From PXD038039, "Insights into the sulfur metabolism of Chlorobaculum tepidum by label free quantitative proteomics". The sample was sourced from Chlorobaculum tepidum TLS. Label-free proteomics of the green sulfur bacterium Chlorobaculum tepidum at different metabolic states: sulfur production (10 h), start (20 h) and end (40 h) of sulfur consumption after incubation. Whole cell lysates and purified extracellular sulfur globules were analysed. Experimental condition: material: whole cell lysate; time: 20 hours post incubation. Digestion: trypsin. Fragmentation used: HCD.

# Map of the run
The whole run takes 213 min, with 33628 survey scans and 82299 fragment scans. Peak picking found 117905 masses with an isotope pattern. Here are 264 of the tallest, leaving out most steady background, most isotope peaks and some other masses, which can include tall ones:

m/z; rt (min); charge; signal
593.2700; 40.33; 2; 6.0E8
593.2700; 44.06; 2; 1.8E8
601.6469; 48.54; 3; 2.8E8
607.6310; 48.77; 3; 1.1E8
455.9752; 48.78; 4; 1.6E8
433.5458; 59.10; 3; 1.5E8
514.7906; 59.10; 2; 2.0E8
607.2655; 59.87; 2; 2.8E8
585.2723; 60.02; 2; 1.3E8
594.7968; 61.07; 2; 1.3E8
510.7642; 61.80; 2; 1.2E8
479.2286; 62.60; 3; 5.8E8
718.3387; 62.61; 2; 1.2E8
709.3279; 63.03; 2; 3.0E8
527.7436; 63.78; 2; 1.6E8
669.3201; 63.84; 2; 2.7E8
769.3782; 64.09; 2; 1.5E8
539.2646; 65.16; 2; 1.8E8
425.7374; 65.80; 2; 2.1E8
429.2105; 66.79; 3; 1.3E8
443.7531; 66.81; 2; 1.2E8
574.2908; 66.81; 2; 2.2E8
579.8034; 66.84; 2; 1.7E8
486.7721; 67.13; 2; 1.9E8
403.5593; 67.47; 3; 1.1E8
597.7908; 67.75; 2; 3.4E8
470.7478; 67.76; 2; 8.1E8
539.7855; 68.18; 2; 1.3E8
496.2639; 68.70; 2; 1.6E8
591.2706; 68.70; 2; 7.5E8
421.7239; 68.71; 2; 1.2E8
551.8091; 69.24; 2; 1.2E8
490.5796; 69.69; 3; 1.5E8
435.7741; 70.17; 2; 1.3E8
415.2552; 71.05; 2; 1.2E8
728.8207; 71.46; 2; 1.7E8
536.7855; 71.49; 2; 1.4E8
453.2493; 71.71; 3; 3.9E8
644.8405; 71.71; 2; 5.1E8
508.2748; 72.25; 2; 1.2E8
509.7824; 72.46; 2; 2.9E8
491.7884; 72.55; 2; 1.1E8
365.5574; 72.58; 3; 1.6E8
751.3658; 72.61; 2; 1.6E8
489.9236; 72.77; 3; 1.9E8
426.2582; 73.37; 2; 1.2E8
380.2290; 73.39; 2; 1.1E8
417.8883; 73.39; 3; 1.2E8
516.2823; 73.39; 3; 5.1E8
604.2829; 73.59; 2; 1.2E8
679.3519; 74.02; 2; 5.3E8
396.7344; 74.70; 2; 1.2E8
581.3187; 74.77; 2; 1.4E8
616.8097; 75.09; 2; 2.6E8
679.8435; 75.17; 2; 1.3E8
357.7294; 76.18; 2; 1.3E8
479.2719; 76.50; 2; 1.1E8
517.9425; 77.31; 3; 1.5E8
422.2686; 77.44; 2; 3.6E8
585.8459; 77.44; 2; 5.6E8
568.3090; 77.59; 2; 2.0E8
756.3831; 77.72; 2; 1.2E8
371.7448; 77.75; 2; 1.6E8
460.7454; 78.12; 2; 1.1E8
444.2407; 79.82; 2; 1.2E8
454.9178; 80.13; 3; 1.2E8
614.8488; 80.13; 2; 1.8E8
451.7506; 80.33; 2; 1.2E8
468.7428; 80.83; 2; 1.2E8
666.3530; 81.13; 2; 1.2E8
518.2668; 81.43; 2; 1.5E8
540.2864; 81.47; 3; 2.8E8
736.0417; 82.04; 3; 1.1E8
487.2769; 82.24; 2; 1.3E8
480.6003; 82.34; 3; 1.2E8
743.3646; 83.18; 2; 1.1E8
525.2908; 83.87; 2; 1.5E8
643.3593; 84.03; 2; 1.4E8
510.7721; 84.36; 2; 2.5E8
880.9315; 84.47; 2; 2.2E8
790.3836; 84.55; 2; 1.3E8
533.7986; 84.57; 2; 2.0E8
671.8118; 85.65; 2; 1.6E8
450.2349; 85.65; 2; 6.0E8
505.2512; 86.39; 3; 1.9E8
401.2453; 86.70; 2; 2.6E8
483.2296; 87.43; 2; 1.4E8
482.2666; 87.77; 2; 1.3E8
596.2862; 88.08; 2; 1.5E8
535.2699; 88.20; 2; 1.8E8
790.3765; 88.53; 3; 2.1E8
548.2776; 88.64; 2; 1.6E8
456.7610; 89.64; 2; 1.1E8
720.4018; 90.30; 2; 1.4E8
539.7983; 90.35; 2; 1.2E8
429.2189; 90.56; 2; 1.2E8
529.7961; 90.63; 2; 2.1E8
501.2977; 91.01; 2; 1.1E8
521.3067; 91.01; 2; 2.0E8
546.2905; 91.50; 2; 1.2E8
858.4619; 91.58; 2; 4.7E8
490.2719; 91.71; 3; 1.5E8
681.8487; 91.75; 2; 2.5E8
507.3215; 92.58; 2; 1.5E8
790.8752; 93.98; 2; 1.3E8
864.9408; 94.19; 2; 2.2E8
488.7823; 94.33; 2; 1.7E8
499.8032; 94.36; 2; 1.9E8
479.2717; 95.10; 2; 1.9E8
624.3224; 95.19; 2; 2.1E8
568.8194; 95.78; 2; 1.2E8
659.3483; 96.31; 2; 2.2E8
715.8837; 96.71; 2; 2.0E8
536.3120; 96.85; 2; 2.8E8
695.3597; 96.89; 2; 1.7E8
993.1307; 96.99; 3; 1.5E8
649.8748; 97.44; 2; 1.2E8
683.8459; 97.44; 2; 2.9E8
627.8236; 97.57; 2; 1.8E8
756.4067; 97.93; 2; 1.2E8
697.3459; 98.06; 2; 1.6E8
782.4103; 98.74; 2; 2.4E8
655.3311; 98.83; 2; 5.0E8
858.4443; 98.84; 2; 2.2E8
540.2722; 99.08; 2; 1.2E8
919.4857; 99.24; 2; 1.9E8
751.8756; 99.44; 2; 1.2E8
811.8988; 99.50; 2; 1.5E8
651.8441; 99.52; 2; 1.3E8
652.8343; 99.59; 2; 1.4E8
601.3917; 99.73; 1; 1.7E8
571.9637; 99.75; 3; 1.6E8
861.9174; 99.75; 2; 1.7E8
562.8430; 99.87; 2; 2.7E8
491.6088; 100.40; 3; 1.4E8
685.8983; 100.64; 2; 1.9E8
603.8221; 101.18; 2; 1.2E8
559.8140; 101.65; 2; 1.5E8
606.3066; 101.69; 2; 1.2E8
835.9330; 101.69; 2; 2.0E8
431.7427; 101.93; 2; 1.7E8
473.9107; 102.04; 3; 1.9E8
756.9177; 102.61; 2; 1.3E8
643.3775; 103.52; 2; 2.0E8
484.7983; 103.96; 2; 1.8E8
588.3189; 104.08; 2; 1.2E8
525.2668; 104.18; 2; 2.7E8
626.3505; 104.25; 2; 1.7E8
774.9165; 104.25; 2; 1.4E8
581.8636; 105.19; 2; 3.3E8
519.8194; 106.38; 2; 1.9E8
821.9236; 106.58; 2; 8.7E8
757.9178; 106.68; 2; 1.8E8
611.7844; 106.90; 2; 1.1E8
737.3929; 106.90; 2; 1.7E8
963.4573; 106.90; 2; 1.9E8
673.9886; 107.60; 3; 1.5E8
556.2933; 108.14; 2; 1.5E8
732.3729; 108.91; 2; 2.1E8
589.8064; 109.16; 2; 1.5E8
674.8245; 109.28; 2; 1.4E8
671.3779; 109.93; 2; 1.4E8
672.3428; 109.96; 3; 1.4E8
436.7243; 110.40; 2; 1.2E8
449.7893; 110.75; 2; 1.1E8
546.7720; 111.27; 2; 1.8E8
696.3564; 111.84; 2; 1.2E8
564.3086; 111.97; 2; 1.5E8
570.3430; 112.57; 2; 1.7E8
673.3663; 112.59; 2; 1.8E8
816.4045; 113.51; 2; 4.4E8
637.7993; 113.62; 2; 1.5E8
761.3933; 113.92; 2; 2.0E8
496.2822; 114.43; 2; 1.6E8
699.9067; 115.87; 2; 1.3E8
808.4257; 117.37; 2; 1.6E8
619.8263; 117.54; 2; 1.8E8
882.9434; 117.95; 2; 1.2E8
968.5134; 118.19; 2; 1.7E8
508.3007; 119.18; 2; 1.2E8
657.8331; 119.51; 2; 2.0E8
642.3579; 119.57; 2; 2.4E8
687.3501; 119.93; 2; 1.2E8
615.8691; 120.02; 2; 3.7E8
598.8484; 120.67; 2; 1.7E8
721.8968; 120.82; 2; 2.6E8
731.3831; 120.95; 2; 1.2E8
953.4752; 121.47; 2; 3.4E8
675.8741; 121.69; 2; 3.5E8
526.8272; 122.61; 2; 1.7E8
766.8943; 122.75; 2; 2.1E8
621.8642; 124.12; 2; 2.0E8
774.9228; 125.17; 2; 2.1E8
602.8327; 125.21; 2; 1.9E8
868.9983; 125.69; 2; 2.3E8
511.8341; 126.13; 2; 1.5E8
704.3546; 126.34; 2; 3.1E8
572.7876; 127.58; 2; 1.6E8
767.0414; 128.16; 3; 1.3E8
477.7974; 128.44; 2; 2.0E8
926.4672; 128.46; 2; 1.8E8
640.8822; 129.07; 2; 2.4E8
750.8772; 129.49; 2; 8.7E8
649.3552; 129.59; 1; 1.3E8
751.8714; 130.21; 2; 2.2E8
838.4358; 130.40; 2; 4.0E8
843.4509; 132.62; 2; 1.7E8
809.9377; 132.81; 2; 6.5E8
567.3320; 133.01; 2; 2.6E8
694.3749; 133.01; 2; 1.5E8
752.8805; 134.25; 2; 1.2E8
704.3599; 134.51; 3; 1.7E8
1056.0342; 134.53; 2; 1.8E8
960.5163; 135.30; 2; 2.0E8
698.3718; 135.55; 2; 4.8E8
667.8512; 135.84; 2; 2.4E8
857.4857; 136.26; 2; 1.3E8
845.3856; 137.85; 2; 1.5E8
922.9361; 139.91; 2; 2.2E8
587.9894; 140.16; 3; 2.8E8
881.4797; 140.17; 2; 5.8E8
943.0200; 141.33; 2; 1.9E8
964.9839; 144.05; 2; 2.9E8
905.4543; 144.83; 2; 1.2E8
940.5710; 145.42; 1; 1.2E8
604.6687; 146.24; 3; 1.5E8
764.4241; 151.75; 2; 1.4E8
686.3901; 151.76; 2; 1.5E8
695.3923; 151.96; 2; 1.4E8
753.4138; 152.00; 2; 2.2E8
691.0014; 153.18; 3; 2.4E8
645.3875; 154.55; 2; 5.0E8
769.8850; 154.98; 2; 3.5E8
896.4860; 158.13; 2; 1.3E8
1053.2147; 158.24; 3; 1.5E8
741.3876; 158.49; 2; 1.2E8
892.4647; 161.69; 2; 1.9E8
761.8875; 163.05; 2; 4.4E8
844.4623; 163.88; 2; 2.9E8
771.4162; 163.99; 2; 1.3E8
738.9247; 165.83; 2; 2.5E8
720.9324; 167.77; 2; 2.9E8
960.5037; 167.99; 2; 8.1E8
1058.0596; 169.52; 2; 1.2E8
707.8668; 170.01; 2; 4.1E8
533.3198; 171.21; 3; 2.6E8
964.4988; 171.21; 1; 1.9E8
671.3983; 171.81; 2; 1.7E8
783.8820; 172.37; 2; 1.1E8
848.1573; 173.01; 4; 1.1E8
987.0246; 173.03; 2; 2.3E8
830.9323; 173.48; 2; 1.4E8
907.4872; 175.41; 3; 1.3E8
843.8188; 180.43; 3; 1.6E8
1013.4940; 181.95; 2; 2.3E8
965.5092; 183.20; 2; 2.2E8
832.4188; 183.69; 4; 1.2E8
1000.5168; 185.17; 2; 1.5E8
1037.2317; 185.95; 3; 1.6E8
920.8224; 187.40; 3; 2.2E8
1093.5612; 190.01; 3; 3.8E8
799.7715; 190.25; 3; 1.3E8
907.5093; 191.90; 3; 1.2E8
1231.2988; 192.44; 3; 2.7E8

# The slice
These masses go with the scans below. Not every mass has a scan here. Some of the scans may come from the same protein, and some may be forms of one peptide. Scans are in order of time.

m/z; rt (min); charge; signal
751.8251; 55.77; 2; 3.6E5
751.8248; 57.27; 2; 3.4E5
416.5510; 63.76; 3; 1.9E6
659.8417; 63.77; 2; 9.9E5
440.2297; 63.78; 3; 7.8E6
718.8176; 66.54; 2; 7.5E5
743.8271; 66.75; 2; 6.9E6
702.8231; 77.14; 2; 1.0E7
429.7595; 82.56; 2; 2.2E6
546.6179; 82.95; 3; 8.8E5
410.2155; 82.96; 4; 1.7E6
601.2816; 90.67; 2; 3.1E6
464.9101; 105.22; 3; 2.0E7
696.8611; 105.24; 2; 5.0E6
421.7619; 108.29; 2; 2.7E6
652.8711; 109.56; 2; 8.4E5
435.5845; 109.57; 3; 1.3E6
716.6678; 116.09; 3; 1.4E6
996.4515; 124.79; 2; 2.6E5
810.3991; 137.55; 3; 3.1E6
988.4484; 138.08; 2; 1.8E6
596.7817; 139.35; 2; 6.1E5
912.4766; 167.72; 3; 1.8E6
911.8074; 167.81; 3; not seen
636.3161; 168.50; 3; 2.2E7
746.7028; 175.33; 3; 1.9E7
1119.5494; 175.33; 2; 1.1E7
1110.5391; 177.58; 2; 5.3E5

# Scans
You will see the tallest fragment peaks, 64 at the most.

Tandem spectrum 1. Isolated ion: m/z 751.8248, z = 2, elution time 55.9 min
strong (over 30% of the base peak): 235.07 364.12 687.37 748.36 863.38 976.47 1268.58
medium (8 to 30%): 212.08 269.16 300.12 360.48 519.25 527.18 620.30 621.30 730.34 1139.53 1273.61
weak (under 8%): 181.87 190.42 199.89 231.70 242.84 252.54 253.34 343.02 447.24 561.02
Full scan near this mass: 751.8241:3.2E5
Proposed sequence: SM(ox)EYIDQTTNER
Match probability: 99%
Runners-up: none
Source protein: Glycine--tRNA ligase (glyQS, Q8KAB1)
Matched peaks: 519.25 y4+ | 620.30 y5+ | 748.36 y6+ | 863.38 y7+ | 976.47 y8+ | 1139.53 y9+ | 1268.58 y10+ | 235.07 b2+ | 364.12 b3+ | 527.18 b4+ | 730.34 y6-H2O+ | 300.12 b3-CH4SO+

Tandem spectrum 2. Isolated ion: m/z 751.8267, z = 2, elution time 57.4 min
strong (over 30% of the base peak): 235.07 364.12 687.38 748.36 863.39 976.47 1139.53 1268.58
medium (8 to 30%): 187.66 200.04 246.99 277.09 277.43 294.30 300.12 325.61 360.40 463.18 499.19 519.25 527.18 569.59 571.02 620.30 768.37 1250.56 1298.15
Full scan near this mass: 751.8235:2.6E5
The same precursor as scan 1, but 2 min later. Recurring here: that scan's b4+, y4+, y5+, y6+, y7+, y8+, y9+ and y10+.
Proposed sequence: SM(ox)EYIDQTTNER
Match probability: 99%
Runners-up: none
Source protein: Glycine--tRNA ligase (glyQS, Q8KAB1)
Matched peaks: 519.25 y4+ | 620.30 y5+ | 748.36 y6+ | 863.39 y7+ | 976.47 y8+ | 1139.53 y9+ | 1268.58 y10+ | 235.07 b2+ | 364.12 b3+ | 527.18 b4+ | 1250.56 y10-H2O+ | 300.12 b3-CH4SO+ | 463.18 b4-CH4SO+ | 499.19 a4+ | 277.09 int. M(ox)E

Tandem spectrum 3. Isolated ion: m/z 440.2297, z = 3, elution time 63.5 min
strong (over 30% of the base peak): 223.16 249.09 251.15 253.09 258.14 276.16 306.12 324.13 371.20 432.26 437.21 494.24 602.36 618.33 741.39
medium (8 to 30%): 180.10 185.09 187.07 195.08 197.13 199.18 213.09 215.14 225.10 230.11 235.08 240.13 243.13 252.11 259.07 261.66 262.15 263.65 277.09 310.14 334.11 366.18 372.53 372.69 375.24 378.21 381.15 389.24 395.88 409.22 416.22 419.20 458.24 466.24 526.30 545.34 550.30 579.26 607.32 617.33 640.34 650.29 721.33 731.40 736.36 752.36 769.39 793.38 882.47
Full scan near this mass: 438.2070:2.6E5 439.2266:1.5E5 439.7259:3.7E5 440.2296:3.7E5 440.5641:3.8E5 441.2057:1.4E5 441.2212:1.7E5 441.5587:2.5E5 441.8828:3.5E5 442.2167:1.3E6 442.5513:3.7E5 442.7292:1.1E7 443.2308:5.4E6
Proposed sequence: ADHLIENHIEK
Match probability: 99%
Runners-up: none
Source protein: Glycine--tRNA ligase (glyQS, Q8KAB1)
Matched peaks: 276.16 y2+ | 389.24 y3+ | 526.30 y4+ | 263.65 y4++ | 640.34 y5+ | 769.39 y6+ | 882.47 y7+ | 378.21 y9+++ | 187.07 b2+ | 324.13 b3+ | 437.21 b4+ | 550.30 b5+ | 793.38 b7+ | 258.14 y2-H2O+ | 752.36 y6-NH3+ | 306.12 b3-H2O+ | 419.20 b4-H2O+ | 409.22 a4+ | 366.18 int. DHL | 381.15 int. ENH | 494.24 int. IENH
Further peaks fit a co-eluting peptide: M(ox)EGLGISR, 2+, precursor 439.72. Ions: 262.15 y2+ | 277.09 b2+ | 334.11 b3+ | 375.24 y3+ | 432.26 y4+ | 545.34 y5+ | 602.36 y6+ | 731.40 y7+

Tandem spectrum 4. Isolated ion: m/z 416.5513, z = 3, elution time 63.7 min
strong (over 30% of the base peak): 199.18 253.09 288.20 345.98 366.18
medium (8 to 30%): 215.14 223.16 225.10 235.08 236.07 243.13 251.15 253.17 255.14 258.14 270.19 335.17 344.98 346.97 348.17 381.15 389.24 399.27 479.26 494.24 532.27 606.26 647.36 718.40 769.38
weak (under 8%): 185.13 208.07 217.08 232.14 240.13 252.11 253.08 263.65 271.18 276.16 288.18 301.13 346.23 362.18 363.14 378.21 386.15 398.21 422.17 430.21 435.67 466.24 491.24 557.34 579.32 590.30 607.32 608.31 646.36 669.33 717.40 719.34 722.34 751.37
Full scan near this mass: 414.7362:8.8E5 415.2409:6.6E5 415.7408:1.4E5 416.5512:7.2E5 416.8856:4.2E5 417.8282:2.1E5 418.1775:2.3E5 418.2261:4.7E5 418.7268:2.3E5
Compared with scan 3, the neutral mass is about 71.04 Da lighter. The two peak together, so the shorter may have broken off the longer in the ion source. Recurring here: that scan's y2+, y3+, y4++, y6+ and y9+++. Shifted by that mass: scan 3's b3+ to 253.09 (b2+ here), b4+ to 366.18 (b3+ here), b5+ to 479.26 (b4+ here), b7+ to 722.34 (b6+ here).
Proposed sequence: DHLIENHIEK
Match probability: 99%
Runners-up: none
Source protein: Glycine--tRNA ligase (glyQS, Q8KAB1)
Matched peaks: 276.16 y2+ | 389.24 y3+ | 263.65 y4++ | 769.38 y6+ | 378.21 y9+++ | 253.09 b2+ | 366.18 b3+ | 479.26 b4+ | 240.13 b4++ | 722.34 b6+ | 430.21 b7++ | 258.14 y2-H2O+ | 751.37 y6-H2O+ | 235.08 b2-H2O+ | 348.17 b3-H2O+ | 590.30 b5-H2O+ | 225.10 a2+ | 363.14 int. ENH-H2O | 381.15 int. ENH | 494.24 int. IENH

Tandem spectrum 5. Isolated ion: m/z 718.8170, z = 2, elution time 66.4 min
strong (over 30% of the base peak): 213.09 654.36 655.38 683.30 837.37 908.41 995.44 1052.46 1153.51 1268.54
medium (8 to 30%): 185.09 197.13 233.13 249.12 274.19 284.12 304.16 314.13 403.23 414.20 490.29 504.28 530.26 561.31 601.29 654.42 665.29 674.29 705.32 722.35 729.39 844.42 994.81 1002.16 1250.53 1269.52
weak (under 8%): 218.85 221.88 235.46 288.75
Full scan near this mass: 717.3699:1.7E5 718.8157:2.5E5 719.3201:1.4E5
Proposed sequence: APDTGSADW(diox)TEVR
Match probability: 90%
Runners-up: none
Source protein: Glycine--tRNA ligase (glyQS, Q8KAB1)
Matched peaks: 274.19 y2+ | 403.23 y3+ | 504.28 y4+ | 722.35 y5+ | 837.37 y6+ | 908.41 y7+ | 995.44 y8+ | 1052.46 y9+ | 1153.51 y10+ | 1268.54 y11+ | 683.30 y12++ | 284.12 b3+ | 705.32 y5-NH3+ | 1250.53 y11-H2O+ | 674.29 y12-H2O++ | 185.09 int. PD-CO | 213.09 int. PD | 314.13 int. PDT

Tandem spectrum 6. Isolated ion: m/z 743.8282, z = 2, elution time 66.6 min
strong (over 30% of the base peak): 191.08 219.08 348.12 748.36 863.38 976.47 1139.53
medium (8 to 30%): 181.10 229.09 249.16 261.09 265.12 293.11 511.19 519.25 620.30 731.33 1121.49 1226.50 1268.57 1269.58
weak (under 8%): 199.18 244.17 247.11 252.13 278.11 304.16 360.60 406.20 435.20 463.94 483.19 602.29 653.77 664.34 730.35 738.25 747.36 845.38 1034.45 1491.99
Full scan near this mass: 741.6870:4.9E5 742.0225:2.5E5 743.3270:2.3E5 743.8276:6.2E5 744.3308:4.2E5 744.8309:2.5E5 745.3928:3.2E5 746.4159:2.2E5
Relative to scan 1, this peptide measures about 15.99 Da lighter. Shared peaks include scan 1's y4+, y5+, y6+, y7+, y8+, y9+ and y10+. Moved by the same mass: scan 1's b2+ to 219.08, b3+ to 348.12, b4+ to 511.19.
Proposed sequence: SMEYIDQTTNER
Match probability: 99%
Runners-up: none
Source protein: Glycine--tRNA ligase (glyQS, Q8KAB1)
Matched peaks: 304.16 y2+ | 519.25 y4+ | 620.30 y5+ | 748.36 y6+ | 863.38 y7+ | 976.47 y8+ | 1139.53 y9+ | 1268.57 y10+ | 219.08 b2+ | 348.12 b3+ | 511.19 b4+ | 602.29 y5-H2O+ | 730.35 y6-H2O+ | 731.33 y6-NH3+ | 845.38 y7-H2O+ | 191.08 a2+ | 483.19 a4+ | 261.09 int. ME | 265.12 int. EY-CO | 293.11 int. EY | 1269.58 y10+ iso1

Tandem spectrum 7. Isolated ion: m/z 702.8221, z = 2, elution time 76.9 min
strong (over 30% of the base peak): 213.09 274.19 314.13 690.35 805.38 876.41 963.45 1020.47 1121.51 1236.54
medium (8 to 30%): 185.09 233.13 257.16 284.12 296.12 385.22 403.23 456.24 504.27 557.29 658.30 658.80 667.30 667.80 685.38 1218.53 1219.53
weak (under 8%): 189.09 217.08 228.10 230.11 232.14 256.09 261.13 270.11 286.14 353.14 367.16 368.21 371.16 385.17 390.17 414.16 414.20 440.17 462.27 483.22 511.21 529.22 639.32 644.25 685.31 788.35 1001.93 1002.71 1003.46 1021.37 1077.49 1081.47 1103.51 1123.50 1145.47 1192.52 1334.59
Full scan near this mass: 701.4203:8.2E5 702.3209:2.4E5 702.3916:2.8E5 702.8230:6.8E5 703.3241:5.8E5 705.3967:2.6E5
Relative to scan 5, this peptide measures about 31.99 Da lighter. Recurring here: that scan's b3+, y2+, y3+ and y4+. Moved by the same mass: that scan's y5+ to 690.35, y6+ to 805.38, y7+ to 876.41, y8+ to 963.45, y9+ to 1020.47.
Proposed sequence: APDTGSADWTEVR
Match probability: 99%
Runners-up: none
Source protein: Glycine--tRNA ligase (glyQS, Q8KAB1)
Matched peaks: 274.19 y2+ | 403.23 y3+ | 504.27 y4+ | 690.35 y5+ | 805.38 y6+ | 876.41 y7+ | 963.45 y8+ | 1020.47 y9+ | 1121.51 y10+ | 1236.54 y11+ | 667.30 y12++ | 284.12 b3+ | 385.17 b4+ | 529.22 b6+ | 257.16 y2-NH3+ | 385.22 y3-H2O+ | 788.35 y6-NH3+ | 1103.51 y10-H2O+ | 1218.53 y11-H2O+ | 658.30 y12-H2O++ | 367.16 b4-H2O+ | 511.21 b6-H2O+ | 185.09 int. PD-CO | 189.09 int. DT-CO | 213.09 int. PD | 217.08 int. DT | 296.12 int. PDT-H2O | 314.13 int. PDT | 371.16 int. PDTG | 658.80 y12-H2O++ iso1 | 667.80 y12++ iso1 | 1219.53 y11-H2O+ iso1

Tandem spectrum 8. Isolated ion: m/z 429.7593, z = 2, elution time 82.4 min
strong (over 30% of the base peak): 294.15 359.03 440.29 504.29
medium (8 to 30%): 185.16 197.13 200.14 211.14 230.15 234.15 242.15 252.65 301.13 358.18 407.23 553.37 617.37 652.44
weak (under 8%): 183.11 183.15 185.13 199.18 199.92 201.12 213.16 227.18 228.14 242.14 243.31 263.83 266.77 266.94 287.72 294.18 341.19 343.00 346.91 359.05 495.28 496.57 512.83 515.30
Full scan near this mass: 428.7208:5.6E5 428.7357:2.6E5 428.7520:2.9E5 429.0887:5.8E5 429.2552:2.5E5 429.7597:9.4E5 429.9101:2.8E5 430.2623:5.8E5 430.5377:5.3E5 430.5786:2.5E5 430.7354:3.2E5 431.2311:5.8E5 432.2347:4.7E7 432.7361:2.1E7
Proposed sequence: AAVLPLM(ox)K
Match probability: 99%
Runners-up: none
Source protein: Glycine--tRNA ligase (glyQS, Q8KAB1)
Matched peaks: 294.15 y2+ | 407.23 y3+ | 504.29 y4+ | 252.65 y4++ | 617.37 y5+ | 242.15 b3+ | 230.15 y2-CH4SO+ | 440.29 y4-CH4SO+ | 553.37 y5-CH4SO+ | 652.44 y6-CH4SO+ | 358.18 int. PLM(ox)

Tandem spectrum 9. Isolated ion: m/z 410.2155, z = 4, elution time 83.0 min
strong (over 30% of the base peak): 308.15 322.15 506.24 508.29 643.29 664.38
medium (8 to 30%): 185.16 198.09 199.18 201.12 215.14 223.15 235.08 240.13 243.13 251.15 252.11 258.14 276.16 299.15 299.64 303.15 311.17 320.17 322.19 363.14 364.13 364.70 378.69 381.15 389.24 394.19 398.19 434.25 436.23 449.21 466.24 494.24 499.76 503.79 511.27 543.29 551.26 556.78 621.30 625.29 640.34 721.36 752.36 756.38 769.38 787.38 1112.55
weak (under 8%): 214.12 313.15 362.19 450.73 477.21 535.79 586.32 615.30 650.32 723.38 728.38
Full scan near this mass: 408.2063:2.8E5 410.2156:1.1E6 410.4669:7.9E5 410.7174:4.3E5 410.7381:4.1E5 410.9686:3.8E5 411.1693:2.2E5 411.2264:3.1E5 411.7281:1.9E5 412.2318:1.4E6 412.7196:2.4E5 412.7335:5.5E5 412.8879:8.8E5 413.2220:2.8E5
Against scan 3, the neutral mass is about 319.17 Da heavier. Shared peaks include scan 3's y2+, y3+, y5+ and y6+. Shifted by that mass: that scan's b2+ to 506.24 (b4+ here), b3+ to 643.29 (b5+ here), b4+ to 756.38 (b6+ here), b7+ to 1112.55 (b9+ here).
Proposed sequence: YRADHLIENHIEK
Match probability: 99%
Runners-up: none
Source protein: Glycine--tRNA ligase (glyQS, Q8KAB1)
Matched peaks: 276.16 y2+ | 389.24 y3+ | 640.34 y5+ | 214.12 y5+++ | 769.38 y6+ | 320.17 b2+ | 506.24 b4+ | 643.29 b5+ | 322.15 b5++ | 756.38 b6+ | 378.69 b6++ | 499.76 b8++ | 1112.55 b9+ | 556.78 b9++ | 258.14 y2-H2O+ | 508.29 y4-H2O+ | 752.36 y6-NH3+ | 303.15 b2-NH3+ | 625.29 b5-H2O+ | 313.15 b5-H2O++ | 615.30 a5+ | 728.38 a6+ | 215.14 int. IE-CO | 223.15 int. HL-CO | 243.13 int. IE | 251.15 int. HL | 252.11 int. NH | 363.14 int. ENH-H2O | 381.15 int. ENH | 494.24 int. IENH

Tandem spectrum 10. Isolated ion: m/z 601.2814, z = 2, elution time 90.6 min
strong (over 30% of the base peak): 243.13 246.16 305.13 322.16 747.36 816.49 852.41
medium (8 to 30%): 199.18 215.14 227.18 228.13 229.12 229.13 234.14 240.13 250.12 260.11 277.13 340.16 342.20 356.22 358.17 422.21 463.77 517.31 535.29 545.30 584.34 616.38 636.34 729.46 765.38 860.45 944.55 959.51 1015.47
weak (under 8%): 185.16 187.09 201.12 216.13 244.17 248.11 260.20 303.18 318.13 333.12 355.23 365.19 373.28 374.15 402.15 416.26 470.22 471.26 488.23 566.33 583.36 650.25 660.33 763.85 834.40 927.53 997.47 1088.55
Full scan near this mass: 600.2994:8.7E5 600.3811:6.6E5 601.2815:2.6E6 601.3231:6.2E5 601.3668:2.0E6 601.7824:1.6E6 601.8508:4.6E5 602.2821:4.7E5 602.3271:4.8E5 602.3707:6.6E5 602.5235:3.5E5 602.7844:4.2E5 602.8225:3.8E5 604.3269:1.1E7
Proposed sequence: WYSETLGMSK
Match probability: 99%
Runners-up: none
Source protein: Glycine--tRNA ligase (glyQS, Q8KAB1)
Matched peaks: 234.14 y2+ | 365.19 y3+ | 422.21 y4+ | 535.29 y5+ | 636.34 y6+ | 765.38 y7+ | 852.41 y8+ | 1015.47 y9+ | 216.13 y2-H2O+ | 747.36 y7-H2O+ | 834.40 y8-H2O+ | 997.47 y9-H2O+ | 322.16 a2+ | 318.13 int. SET

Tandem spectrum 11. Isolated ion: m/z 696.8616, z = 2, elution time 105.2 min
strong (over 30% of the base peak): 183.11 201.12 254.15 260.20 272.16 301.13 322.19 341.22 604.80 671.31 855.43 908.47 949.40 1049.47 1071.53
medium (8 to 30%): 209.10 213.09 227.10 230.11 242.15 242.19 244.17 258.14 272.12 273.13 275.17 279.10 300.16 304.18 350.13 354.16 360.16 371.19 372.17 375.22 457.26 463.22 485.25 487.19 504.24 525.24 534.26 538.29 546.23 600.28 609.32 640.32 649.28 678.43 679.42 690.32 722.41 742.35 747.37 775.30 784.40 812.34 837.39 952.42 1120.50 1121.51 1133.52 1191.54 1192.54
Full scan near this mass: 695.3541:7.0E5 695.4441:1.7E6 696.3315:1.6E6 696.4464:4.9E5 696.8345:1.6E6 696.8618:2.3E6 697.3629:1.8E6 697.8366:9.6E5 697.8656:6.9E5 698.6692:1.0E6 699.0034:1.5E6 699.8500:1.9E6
Proposed sequence: LAHYADLAYDIK
Match probability: 99%
Runners-up: none
Source protein: Glycine--tRNA ligase (glyQS, Q8KAB1)
Matched peaks: 260.20 y2+ | 375.22 y3+ | 538.29 y4+ | 609.32 y5+ | 722.41 y6+ | 908.47 y8+ | 1071.53 y9+ | 604.80 y10++ | 640.32 y11++ | 322.19 b3+ | 485.25 b4+ | 671.31 b6+ | 784.40 b7+ | 855.43 b8+ | 1133.52 b10+ | 242.19 y2-H2O+ | 304.18 b3-H2O+ | 457.26 a4+ | 300.16 int. ADL | 350.13 int. YAD | 371.19 int. ADLA | 372.17 int. AHY | 463.22 int. YADL | 487.19 int. HYAD

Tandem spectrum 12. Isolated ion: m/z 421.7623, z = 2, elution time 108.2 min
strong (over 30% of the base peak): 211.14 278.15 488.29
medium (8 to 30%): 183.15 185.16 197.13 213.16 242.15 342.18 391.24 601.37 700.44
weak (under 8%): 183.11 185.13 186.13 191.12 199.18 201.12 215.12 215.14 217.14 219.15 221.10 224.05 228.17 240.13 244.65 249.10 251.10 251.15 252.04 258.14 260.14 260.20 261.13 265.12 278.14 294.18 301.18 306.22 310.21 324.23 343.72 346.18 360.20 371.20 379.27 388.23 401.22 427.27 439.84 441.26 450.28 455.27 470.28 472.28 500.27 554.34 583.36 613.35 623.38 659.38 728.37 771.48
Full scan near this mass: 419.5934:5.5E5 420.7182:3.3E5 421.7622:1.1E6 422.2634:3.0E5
Against scan 8, the neutral mass is about 15.99 Da lighter. The peaks in common include scan 8's b3+. Moved by the same mass, divided by the ion's charge: scan 8's y2+ to 278.15, y3+ to 391.24, y4+ to 488.29, y4++ to 244.65, y5+ to 601.37.
Proposed sequence: AAVLPLMK
Match probability: 99%
Runners-up: none
Source protein: Glycine--tRNA ligase (glyQS, Q8KAB1)
Matched peaks: 278.15 y2+ | 391.24 y3+ | 488.29 y4+ | 244.65 y4++ | 601.37 y5+ | 700.44 y6+ | 771.48 y7+ | 242.15 b3+ | 260.14 y2-H2O+ | 261.13 y2-NH3+ | 470.28 y4-H2O+ | 183.15 int. LP-CO | 185.16 int. VL-CO | 211.14 int. LP | 213.16 int. VL | 310.21 int. VLP | 324.23 int. LPL | 342.18 int. PLM | 455.27 int. LPLM

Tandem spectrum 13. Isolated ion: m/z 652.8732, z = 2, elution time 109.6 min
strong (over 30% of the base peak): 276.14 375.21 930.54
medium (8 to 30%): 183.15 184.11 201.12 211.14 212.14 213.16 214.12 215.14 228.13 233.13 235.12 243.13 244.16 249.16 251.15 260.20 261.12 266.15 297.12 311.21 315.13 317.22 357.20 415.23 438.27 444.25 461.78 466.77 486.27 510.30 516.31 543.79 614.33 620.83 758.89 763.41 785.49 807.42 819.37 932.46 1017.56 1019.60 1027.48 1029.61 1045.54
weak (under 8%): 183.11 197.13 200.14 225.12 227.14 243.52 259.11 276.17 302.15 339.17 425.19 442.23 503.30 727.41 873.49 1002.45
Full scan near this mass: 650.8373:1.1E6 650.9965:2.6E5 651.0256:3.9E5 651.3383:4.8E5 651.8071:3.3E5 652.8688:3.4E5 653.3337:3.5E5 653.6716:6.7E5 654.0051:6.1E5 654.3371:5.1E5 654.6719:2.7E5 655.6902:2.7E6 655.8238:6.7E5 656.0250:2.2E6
Proposed sequence: M(ox)KVPFGIAQIGK
Match probability: 90%
Runners-up: none
Source protein: Glycine--tRNA ligase (glyQS, Q8KAB1)
Matched peaks: 317.22 y3+ | 516.31 y5+ | 930.54 y9+ | 1029.61 y10+ | 276.14 b2+ | 375.21 b3+ | 212.14 b2-CH4SO+ | 259.11 b2-NH3+ | 311.21 b3-CH4SO+ | 357.20 b3-H2O+ | 302.15 int. PFG | 415.23 int. PFGI | 486.27 int. PFGIA | 614.33 int. PFGIAQ

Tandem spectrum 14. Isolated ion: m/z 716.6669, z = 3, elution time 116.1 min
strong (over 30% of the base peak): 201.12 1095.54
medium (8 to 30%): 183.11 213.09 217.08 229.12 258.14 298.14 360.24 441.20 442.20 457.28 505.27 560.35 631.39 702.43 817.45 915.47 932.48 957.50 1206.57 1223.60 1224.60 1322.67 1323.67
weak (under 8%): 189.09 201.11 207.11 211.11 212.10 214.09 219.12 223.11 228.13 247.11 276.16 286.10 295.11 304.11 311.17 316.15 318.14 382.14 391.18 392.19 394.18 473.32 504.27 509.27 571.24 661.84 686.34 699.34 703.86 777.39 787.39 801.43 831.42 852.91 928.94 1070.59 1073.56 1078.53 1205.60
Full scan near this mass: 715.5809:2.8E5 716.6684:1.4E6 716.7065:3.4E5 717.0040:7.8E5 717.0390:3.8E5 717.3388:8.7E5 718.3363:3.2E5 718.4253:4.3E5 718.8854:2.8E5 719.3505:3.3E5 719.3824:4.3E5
Proposed sequence: DLSESFM(ox)VQYDDAASIGKR
Match probability: 99%
Runners-up: none
Source protein: Glycine--tRNA ligase (glyQS, Q8KAB1)
Matched peaks: 360.24 y3+ | 473.32 y4+ | 560.35 y5+ | 631.39 y6+ | 702.43 y7+ | 817.45 y8+ | 932.48 y9+ | 1095.54 y10+ | 1223.60 y11+ | 1322.67 y12+ | 661.84 y12++ | 229.12 b2+ | 316.15 b3+ | 1205.60 y11-H2O+ | 1206.57 y11-NH3+ | 211.11 b2-H2O+ | 298.14 b3-H2O+ | 201.12 a2+ | 189.09 int. SE-CO | 217.08 int. SE | 219.12 int. M(ox)V-CO | 228.13 int. VQ | 247.11 int. M(ox)V | 258.14 int. SIG | 286.10 int. SES-H2O | 295.11 int. FM(ox) | 304.11 int. SES | 382.14 int. SFM(ox) | 394.18 int. FM(ox)V | 1224.60 y11+ iso1 | 1323.67 y12+ iso1
Further peaks fit a co-eluting peptide: KLVMAGSNNYLGLTNDPNVK, 3+, precursor 716.71. Ions: 457.28 y4+ | 686.34 y6+ | 787.39 y7+ | 801.43 b8+ | 915.47 b9+ | 957.50 y9+ | 1070.59 y10+ | 1078.53 b10+

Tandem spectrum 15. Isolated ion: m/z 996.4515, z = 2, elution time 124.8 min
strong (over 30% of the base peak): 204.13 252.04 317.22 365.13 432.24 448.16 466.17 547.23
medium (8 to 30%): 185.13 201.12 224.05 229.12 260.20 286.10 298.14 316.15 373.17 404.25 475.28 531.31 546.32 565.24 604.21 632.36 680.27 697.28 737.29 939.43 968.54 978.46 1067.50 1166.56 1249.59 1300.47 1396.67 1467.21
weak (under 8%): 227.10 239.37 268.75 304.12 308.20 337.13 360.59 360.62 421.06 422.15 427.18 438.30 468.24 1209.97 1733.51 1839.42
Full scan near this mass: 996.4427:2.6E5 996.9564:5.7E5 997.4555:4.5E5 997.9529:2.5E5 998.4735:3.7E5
Compared with scan 14, the neutral mass is about 156.09 Da lighter. Shared peaks include that scan's b2+ and b3+. Moved by the same mass: scan 14's y7+ to 546.32 (y6+ here), y10+ to 939.43 (y9+ here), y11+ to 1067.50 (y10+ here), y12+ to 1166.56 (y11+ here).
Proposed sequence: DLSESFM(ox)VQYDDAASIGK
Match probability: 99%
Runners-up: none
Source protein: Glycine--tRNA ligase (glyQS, Q8KAB1)
Matched peaks: 204.13 y2+ | 317.22 y3+ | 404.25 y4+ | 475.28 y5+ | 546.32 y6+ | 939.43 y9+ | 1067.50 y10+ | 1166.56 y11+ | 229.12 b2+ | 316.15 b3+ | 1249.59 y12-CH4SO+ | 1396.67 y13-CH4SO+ | 298.14 b3-H2O+ | 427.18 b4-H2O+ | 201.12 a2+ | 286.10 int. SES-H2O | 304.12 int. SES

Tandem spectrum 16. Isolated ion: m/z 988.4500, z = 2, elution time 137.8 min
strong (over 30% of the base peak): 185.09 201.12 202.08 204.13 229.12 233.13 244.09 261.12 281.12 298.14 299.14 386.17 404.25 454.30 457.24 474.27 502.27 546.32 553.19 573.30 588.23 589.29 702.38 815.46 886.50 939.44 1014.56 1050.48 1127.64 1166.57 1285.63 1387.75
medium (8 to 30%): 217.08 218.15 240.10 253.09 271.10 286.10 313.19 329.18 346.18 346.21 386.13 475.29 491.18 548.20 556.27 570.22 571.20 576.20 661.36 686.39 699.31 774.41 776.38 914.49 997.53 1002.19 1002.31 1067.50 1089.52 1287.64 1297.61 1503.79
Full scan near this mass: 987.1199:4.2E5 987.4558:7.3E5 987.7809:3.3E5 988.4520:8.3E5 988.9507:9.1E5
Compared with scan 15, the neutral mass is about 16.00 Da lighter. The peaks in common include that scan's b2+, y2+, y4+, y5+, y6+, y9+, y10+ and y11+.
Proposed sequence: DLSESFMVQYDDAASIGK
Match probability: 99%
Runners-up: none
Source protein: Glycine--tRNA ligase (glyQS, Q8KAB1)
Matched peaks: 204.13 y2+ | 404.25 y4+ | 475.29 y5+ | 546.32 y6+ | 661.36 y7+ | 776.38 y8+ | 939.44 y9+ | 1067.50 y10+ | 1166.57 y11+ | 1297.61 y12+ | 229.12 b2+ | 1050.48 y10-NH3+ | 298.14 b3-H2O+ | 201.12 a2+ | 329.18 int. ASIG

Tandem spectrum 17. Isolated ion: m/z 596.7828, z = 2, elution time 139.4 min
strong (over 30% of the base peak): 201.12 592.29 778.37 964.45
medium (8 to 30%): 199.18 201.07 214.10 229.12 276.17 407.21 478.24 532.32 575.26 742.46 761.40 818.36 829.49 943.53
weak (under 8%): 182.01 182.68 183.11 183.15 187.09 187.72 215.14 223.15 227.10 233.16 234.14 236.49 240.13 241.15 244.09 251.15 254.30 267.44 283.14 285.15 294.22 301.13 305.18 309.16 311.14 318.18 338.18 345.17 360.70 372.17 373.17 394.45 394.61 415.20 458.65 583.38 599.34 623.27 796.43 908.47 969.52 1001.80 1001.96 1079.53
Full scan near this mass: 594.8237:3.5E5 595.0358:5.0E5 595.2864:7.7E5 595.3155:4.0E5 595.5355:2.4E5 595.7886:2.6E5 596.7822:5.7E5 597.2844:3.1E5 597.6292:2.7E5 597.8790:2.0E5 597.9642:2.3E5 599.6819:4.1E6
Proposed sequence: DLWWNAMTR
Match probability: 99%
Runners-up: none
Source protein: Glycine--tRNA ligase (glyQS, Q8KAB1)
Matched peaks: 276.17 y2+ | 407.21 y3+ | 478.24 y4+ | 592.29 y5+ | 778.37 y6+ | 964.45 y7+ | 229.12 b2+ | 415.20 b3+ | 575.26 y5-NH3+ | 201.12 a2+ | 301.13 int. WN | 345.17 int. WW-CO | 372.17 int. WNA | 373.17 int. WW

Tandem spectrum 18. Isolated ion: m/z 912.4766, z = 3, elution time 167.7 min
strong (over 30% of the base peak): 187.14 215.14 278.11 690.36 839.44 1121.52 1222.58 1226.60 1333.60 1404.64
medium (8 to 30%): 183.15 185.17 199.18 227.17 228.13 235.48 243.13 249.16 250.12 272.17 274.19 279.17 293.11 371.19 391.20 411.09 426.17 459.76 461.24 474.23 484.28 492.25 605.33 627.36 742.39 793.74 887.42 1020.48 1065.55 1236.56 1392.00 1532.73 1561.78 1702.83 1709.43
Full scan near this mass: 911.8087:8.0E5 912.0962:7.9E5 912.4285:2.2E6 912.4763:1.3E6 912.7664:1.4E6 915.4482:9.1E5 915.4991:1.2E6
Proposed sequence: TLYNIIIEAGIKAPDTGSADWTEVR picked at isotope +2
Match probability: 99%
Runners-up: none
Source protein: Glycine--tRNA ligase (glyQS, Q8KAB1)
Matched peaks: 274.19 y2+ | 690.36 y5+ | 1020.48 y9+ | 1121.52 y10+ | 1236.56 y11+ | 1333.60 y12+ | 1404.64 y13+ | 1532.73 y14+ | 1702.83 y16+ | 215.14 b2+ | 492.25 b4+ | 605.33 b5+ | 474.23 b4-H2O+ | 187.14 a2+ | 199.18 int. II-CO | 227.17 int. II | 228.13 int. NI | 243.13 int. IE | 250.12 int. YN-CO | 278.11 int. YN | 371.19 int. IEAG | 391.20 int. LYN

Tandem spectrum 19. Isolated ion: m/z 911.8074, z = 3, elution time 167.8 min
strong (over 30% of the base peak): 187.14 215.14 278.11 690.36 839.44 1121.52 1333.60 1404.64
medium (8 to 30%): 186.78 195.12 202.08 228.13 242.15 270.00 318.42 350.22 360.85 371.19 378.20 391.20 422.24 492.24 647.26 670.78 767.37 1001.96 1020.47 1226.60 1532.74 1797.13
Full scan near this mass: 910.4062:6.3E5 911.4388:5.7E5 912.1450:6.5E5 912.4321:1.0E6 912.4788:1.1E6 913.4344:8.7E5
Against scan 7, this peptide measures about 1328.77 Da heavier. The peaks in common include scan 7's y5+, y9+ and y10+.
Proposed sequence: TLYNIIIEAGIKAPDTGSADWTEVR
Match probability: 90%
Runners-up: none
Source protein: Glycine--tRNA ligase (glyQS, Q8KAB1)
Matched peaks: 690.36 y5+ | 1020.47 y9+ | 1121.52 y10+ | 1333.60 y12+ | 1404.64 y13+ | 1532.74 y14+ | 215.14 b2+ | 378.20 b3+ | 492.24 b4+ | 187.14 a2+ | 228.13 int. NI | 242.15 int. AGI | 278.11 int. YN | 371.19 int. IEAG | 391.20 int. LYN

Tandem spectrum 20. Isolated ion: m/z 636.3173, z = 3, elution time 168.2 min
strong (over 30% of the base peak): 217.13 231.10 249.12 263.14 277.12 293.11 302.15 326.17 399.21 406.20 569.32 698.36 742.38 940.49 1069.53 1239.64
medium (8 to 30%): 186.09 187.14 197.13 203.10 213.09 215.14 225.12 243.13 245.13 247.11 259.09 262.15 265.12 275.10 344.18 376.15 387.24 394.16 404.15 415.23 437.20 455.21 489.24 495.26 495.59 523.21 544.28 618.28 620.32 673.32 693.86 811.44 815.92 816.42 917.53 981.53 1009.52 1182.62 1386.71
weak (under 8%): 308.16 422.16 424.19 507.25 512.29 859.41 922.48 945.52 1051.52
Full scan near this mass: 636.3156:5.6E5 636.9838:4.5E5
Proposed sequence: FEFPFGIEEIEGIHSR
Match probability: 99%
Runners-up: none
Source protein: Glycine--tRNA ligase (glyQS, Q8KAB1)
Matched peaks: 262.15 y2+ | 399.21 y3+ | 512.29 y4+ | 569.32 y5+ | 698.36 y6+ | 811.44 y7+ | 940.49 y8+ | 1069.53 y9+ | 1182.62 y10+ | 1239.64 y11+ | 620.32 y11++ | 1386.71 y12+ | 693.86 y12++ | 742.38 y13++ | 495.26 y13+++ | 815.92 y14++ | 544.28 y14+++ | 277.12 b2+ | 424.19 b3+ | 245.13 y2-NH3+ | 922.48 y8-H2O+ | 1051.52 y9-H2O+ | 249.12 a2+ | 215.14 int. IE-CO | 225.12 int. IE-H2O | 231.10 int. EE-CO | 243.13 int. IE | 259.09 int. EE | 302.15 int. PFG | 415.23 int. PFGI | 673.32 int. PFGIEE | 495.59 y13+++ iso1 | 816.42 y14++ iso1

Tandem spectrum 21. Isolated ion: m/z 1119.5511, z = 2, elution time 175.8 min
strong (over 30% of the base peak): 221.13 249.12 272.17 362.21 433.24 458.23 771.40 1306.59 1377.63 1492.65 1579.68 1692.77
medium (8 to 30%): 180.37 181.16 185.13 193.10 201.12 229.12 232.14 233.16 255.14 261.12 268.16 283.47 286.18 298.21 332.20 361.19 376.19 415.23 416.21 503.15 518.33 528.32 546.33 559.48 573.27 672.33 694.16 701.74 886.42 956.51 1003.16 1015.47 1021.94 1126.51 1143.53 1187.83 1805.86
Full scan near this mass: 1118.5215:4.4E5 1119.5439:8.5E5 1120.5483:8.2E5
Proposed sequence: TFLALLSDAYQEDVVDGEPR
Match probability: 99%
Runners-up: none
Source protein: Glycine--tRNA ligase (glyQS, Q8KAB1)
Matched peaks: 272.17 y2+ | 458.23 y4+ | 573.27 y5+ | 672.33 y6+ | 771.40 y7+ | 886.42 y8+ | 1015.47 y9+ | 1143.53 y10+ | 1306.59 y11+ | 1377.63 y12+ | 1492.65 y13+ | 1579.68 y14+ | 1692.77 y15+ | 1805.86 y16+ | 249.12 b2+ | 362.21 b3+ | 433.24 b4+ | 546.33 b5+ | 255.14 y2-NH3+ | 1126.51 y10-NH3+ | 415.23 b4-H2O+ | 528.32 b5-H2O+ | 221.13 a2+ | 518.33 a5+ | 185.13 int. LA | 201.12 int. LS | 298.21 int. LAL | 332.20 int. FLA

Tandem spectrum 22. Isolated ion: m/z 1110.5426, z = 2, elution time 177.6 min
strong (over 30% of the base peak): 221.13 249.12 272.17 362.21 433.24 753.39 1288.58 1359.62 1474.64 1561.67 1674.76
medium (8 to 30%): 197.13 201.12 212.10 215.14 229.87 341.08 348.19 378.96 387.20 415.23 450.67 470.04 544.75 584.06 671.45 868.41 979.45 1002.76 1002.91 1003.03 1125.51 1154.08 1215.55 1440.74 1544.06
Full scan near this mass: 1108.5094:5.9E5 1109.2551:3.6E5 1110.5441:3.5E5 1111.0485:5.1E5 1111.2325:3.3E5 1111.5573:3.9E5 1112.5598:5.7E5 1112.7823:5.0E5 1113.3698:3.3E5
Compared with scan 21, the neutral mass is about 18.02 Da lighter. The peaks in common include scan 21's b2+, b3+, b4+ and y2+. Shifted by that mass: scan 21's y7+ to 753.39, y8+ to 868.41, y10+ to 1125.51, y11+ to 1288.58, y12+ to 1359.62.
Proposed sequence: TFLALLSDAYQEDVVD(-h2o)GEPR
Match probability: 55%
Runners-up: TFLALLSDAYQEDVVDGE(-h2o)PR, probability 25%
Source protein: Glycine--tRNA ligase (glyQS, Q8KAB1)
Matched peaks under the best match: 272.17 y2+ | 753.39 y7+ | 868.41 y8+ | 1125.51 y10+ | 1288.58 y11+ | 1359.62 y12+ | 1474.64 y13+ | 1561.67 y14+ | 1674.76 y15+ | 249.12 b2+ | 362.21 b3+ | 433.24 b4+ | 979.45 y9-H2O+ | 415.23 b4-H2O+ | 221.13 a2+ | 201.12 int. LS

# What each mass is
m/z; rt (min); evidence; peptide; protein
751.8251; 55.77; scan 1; SM(ox)EYIDQTTNER; glyQS
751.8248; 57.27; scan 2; SM(ox)EYIDQTTNER; glyQS
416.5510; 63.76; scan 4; DHLIENHIEK; glyQS
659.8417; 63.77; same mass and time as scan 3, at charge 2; ADHLIENHIEK; glyQS
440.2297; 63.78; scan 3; ADHLIENHIEK; glyQS
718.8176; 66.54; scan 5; APDTGSADW(diox)TEVR; glyQS
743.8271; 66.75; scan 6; SMEYIDQTTNER; glyQS
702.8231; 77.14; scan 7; APDTGSADWTEVR; glyQS
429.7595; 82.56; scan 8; AAVLPLM(ox)K; glyQS
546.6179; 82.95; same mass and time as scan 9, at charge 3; YRADHLIENHIEK; glyQS
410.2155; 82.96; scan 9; YRADHLIENHIEK; glyQS
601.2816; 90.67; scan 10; WYSETLGMSK; glyQS
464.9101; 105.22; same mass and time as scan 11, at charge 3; LAHYADLAYDIK; glyQS
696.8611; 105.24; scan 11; LAHYADLAYDIK; glyQS
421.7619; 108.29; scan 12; AAVLPLMK; glyQS
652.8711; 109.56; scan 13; M(ox)KVPFGIAQIGK; glyQS
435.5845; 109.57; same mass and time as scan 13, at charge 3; M(ox)KVPFGIAQIGK; glyQS
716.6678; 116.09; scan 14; DLSESFM(ox)VQYDDAASIGKR; glyQS
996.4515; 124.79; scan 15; DLSESFM(ox)VQYDDAASIGK; glyQS
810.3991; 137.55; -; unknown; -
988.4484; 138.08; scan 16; DLSESFMVQYDDAASIGK; glyQS
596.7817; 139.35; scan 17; DLWWNAMTR; glyQS
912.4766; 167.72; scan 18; TLYNIIIEAGIKAPDTGSADWTEVR picked at isotope +2; glyQS
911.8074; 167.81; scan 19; TLYNIIIEAGIKAPDTGSADWTEVR; glyQS
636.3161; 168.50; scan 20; FEFPFGIEEIEGIHSR; glyQS
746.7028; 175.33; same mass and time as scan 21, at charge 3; TFLALLSDAYQEDVVDGEPR; glyQS
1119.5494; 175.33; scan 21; TFLALLSDAYQEDVVDGEPR; glyQS
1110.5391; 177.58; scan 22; TFLALLSDAYQEDVVD(-h2o)GEPR (site uncertain); glyQS

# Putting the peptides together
- Scans 1, 2, 3, 4, 5, 6, 7, 8, 9, 10, 11, 12, 13, 14, 15, 16, 17, 18, 19, 20, 21 and 22: 15 peptides of Glycine--tRNA ligase (glyQS, Q8KAB1). These scans cover residues 43-51, 93-105, 134-158, 201-212, 258-267, 278-305, 320-331, 346-365, 379-386 and 400-418 of its 470 residues.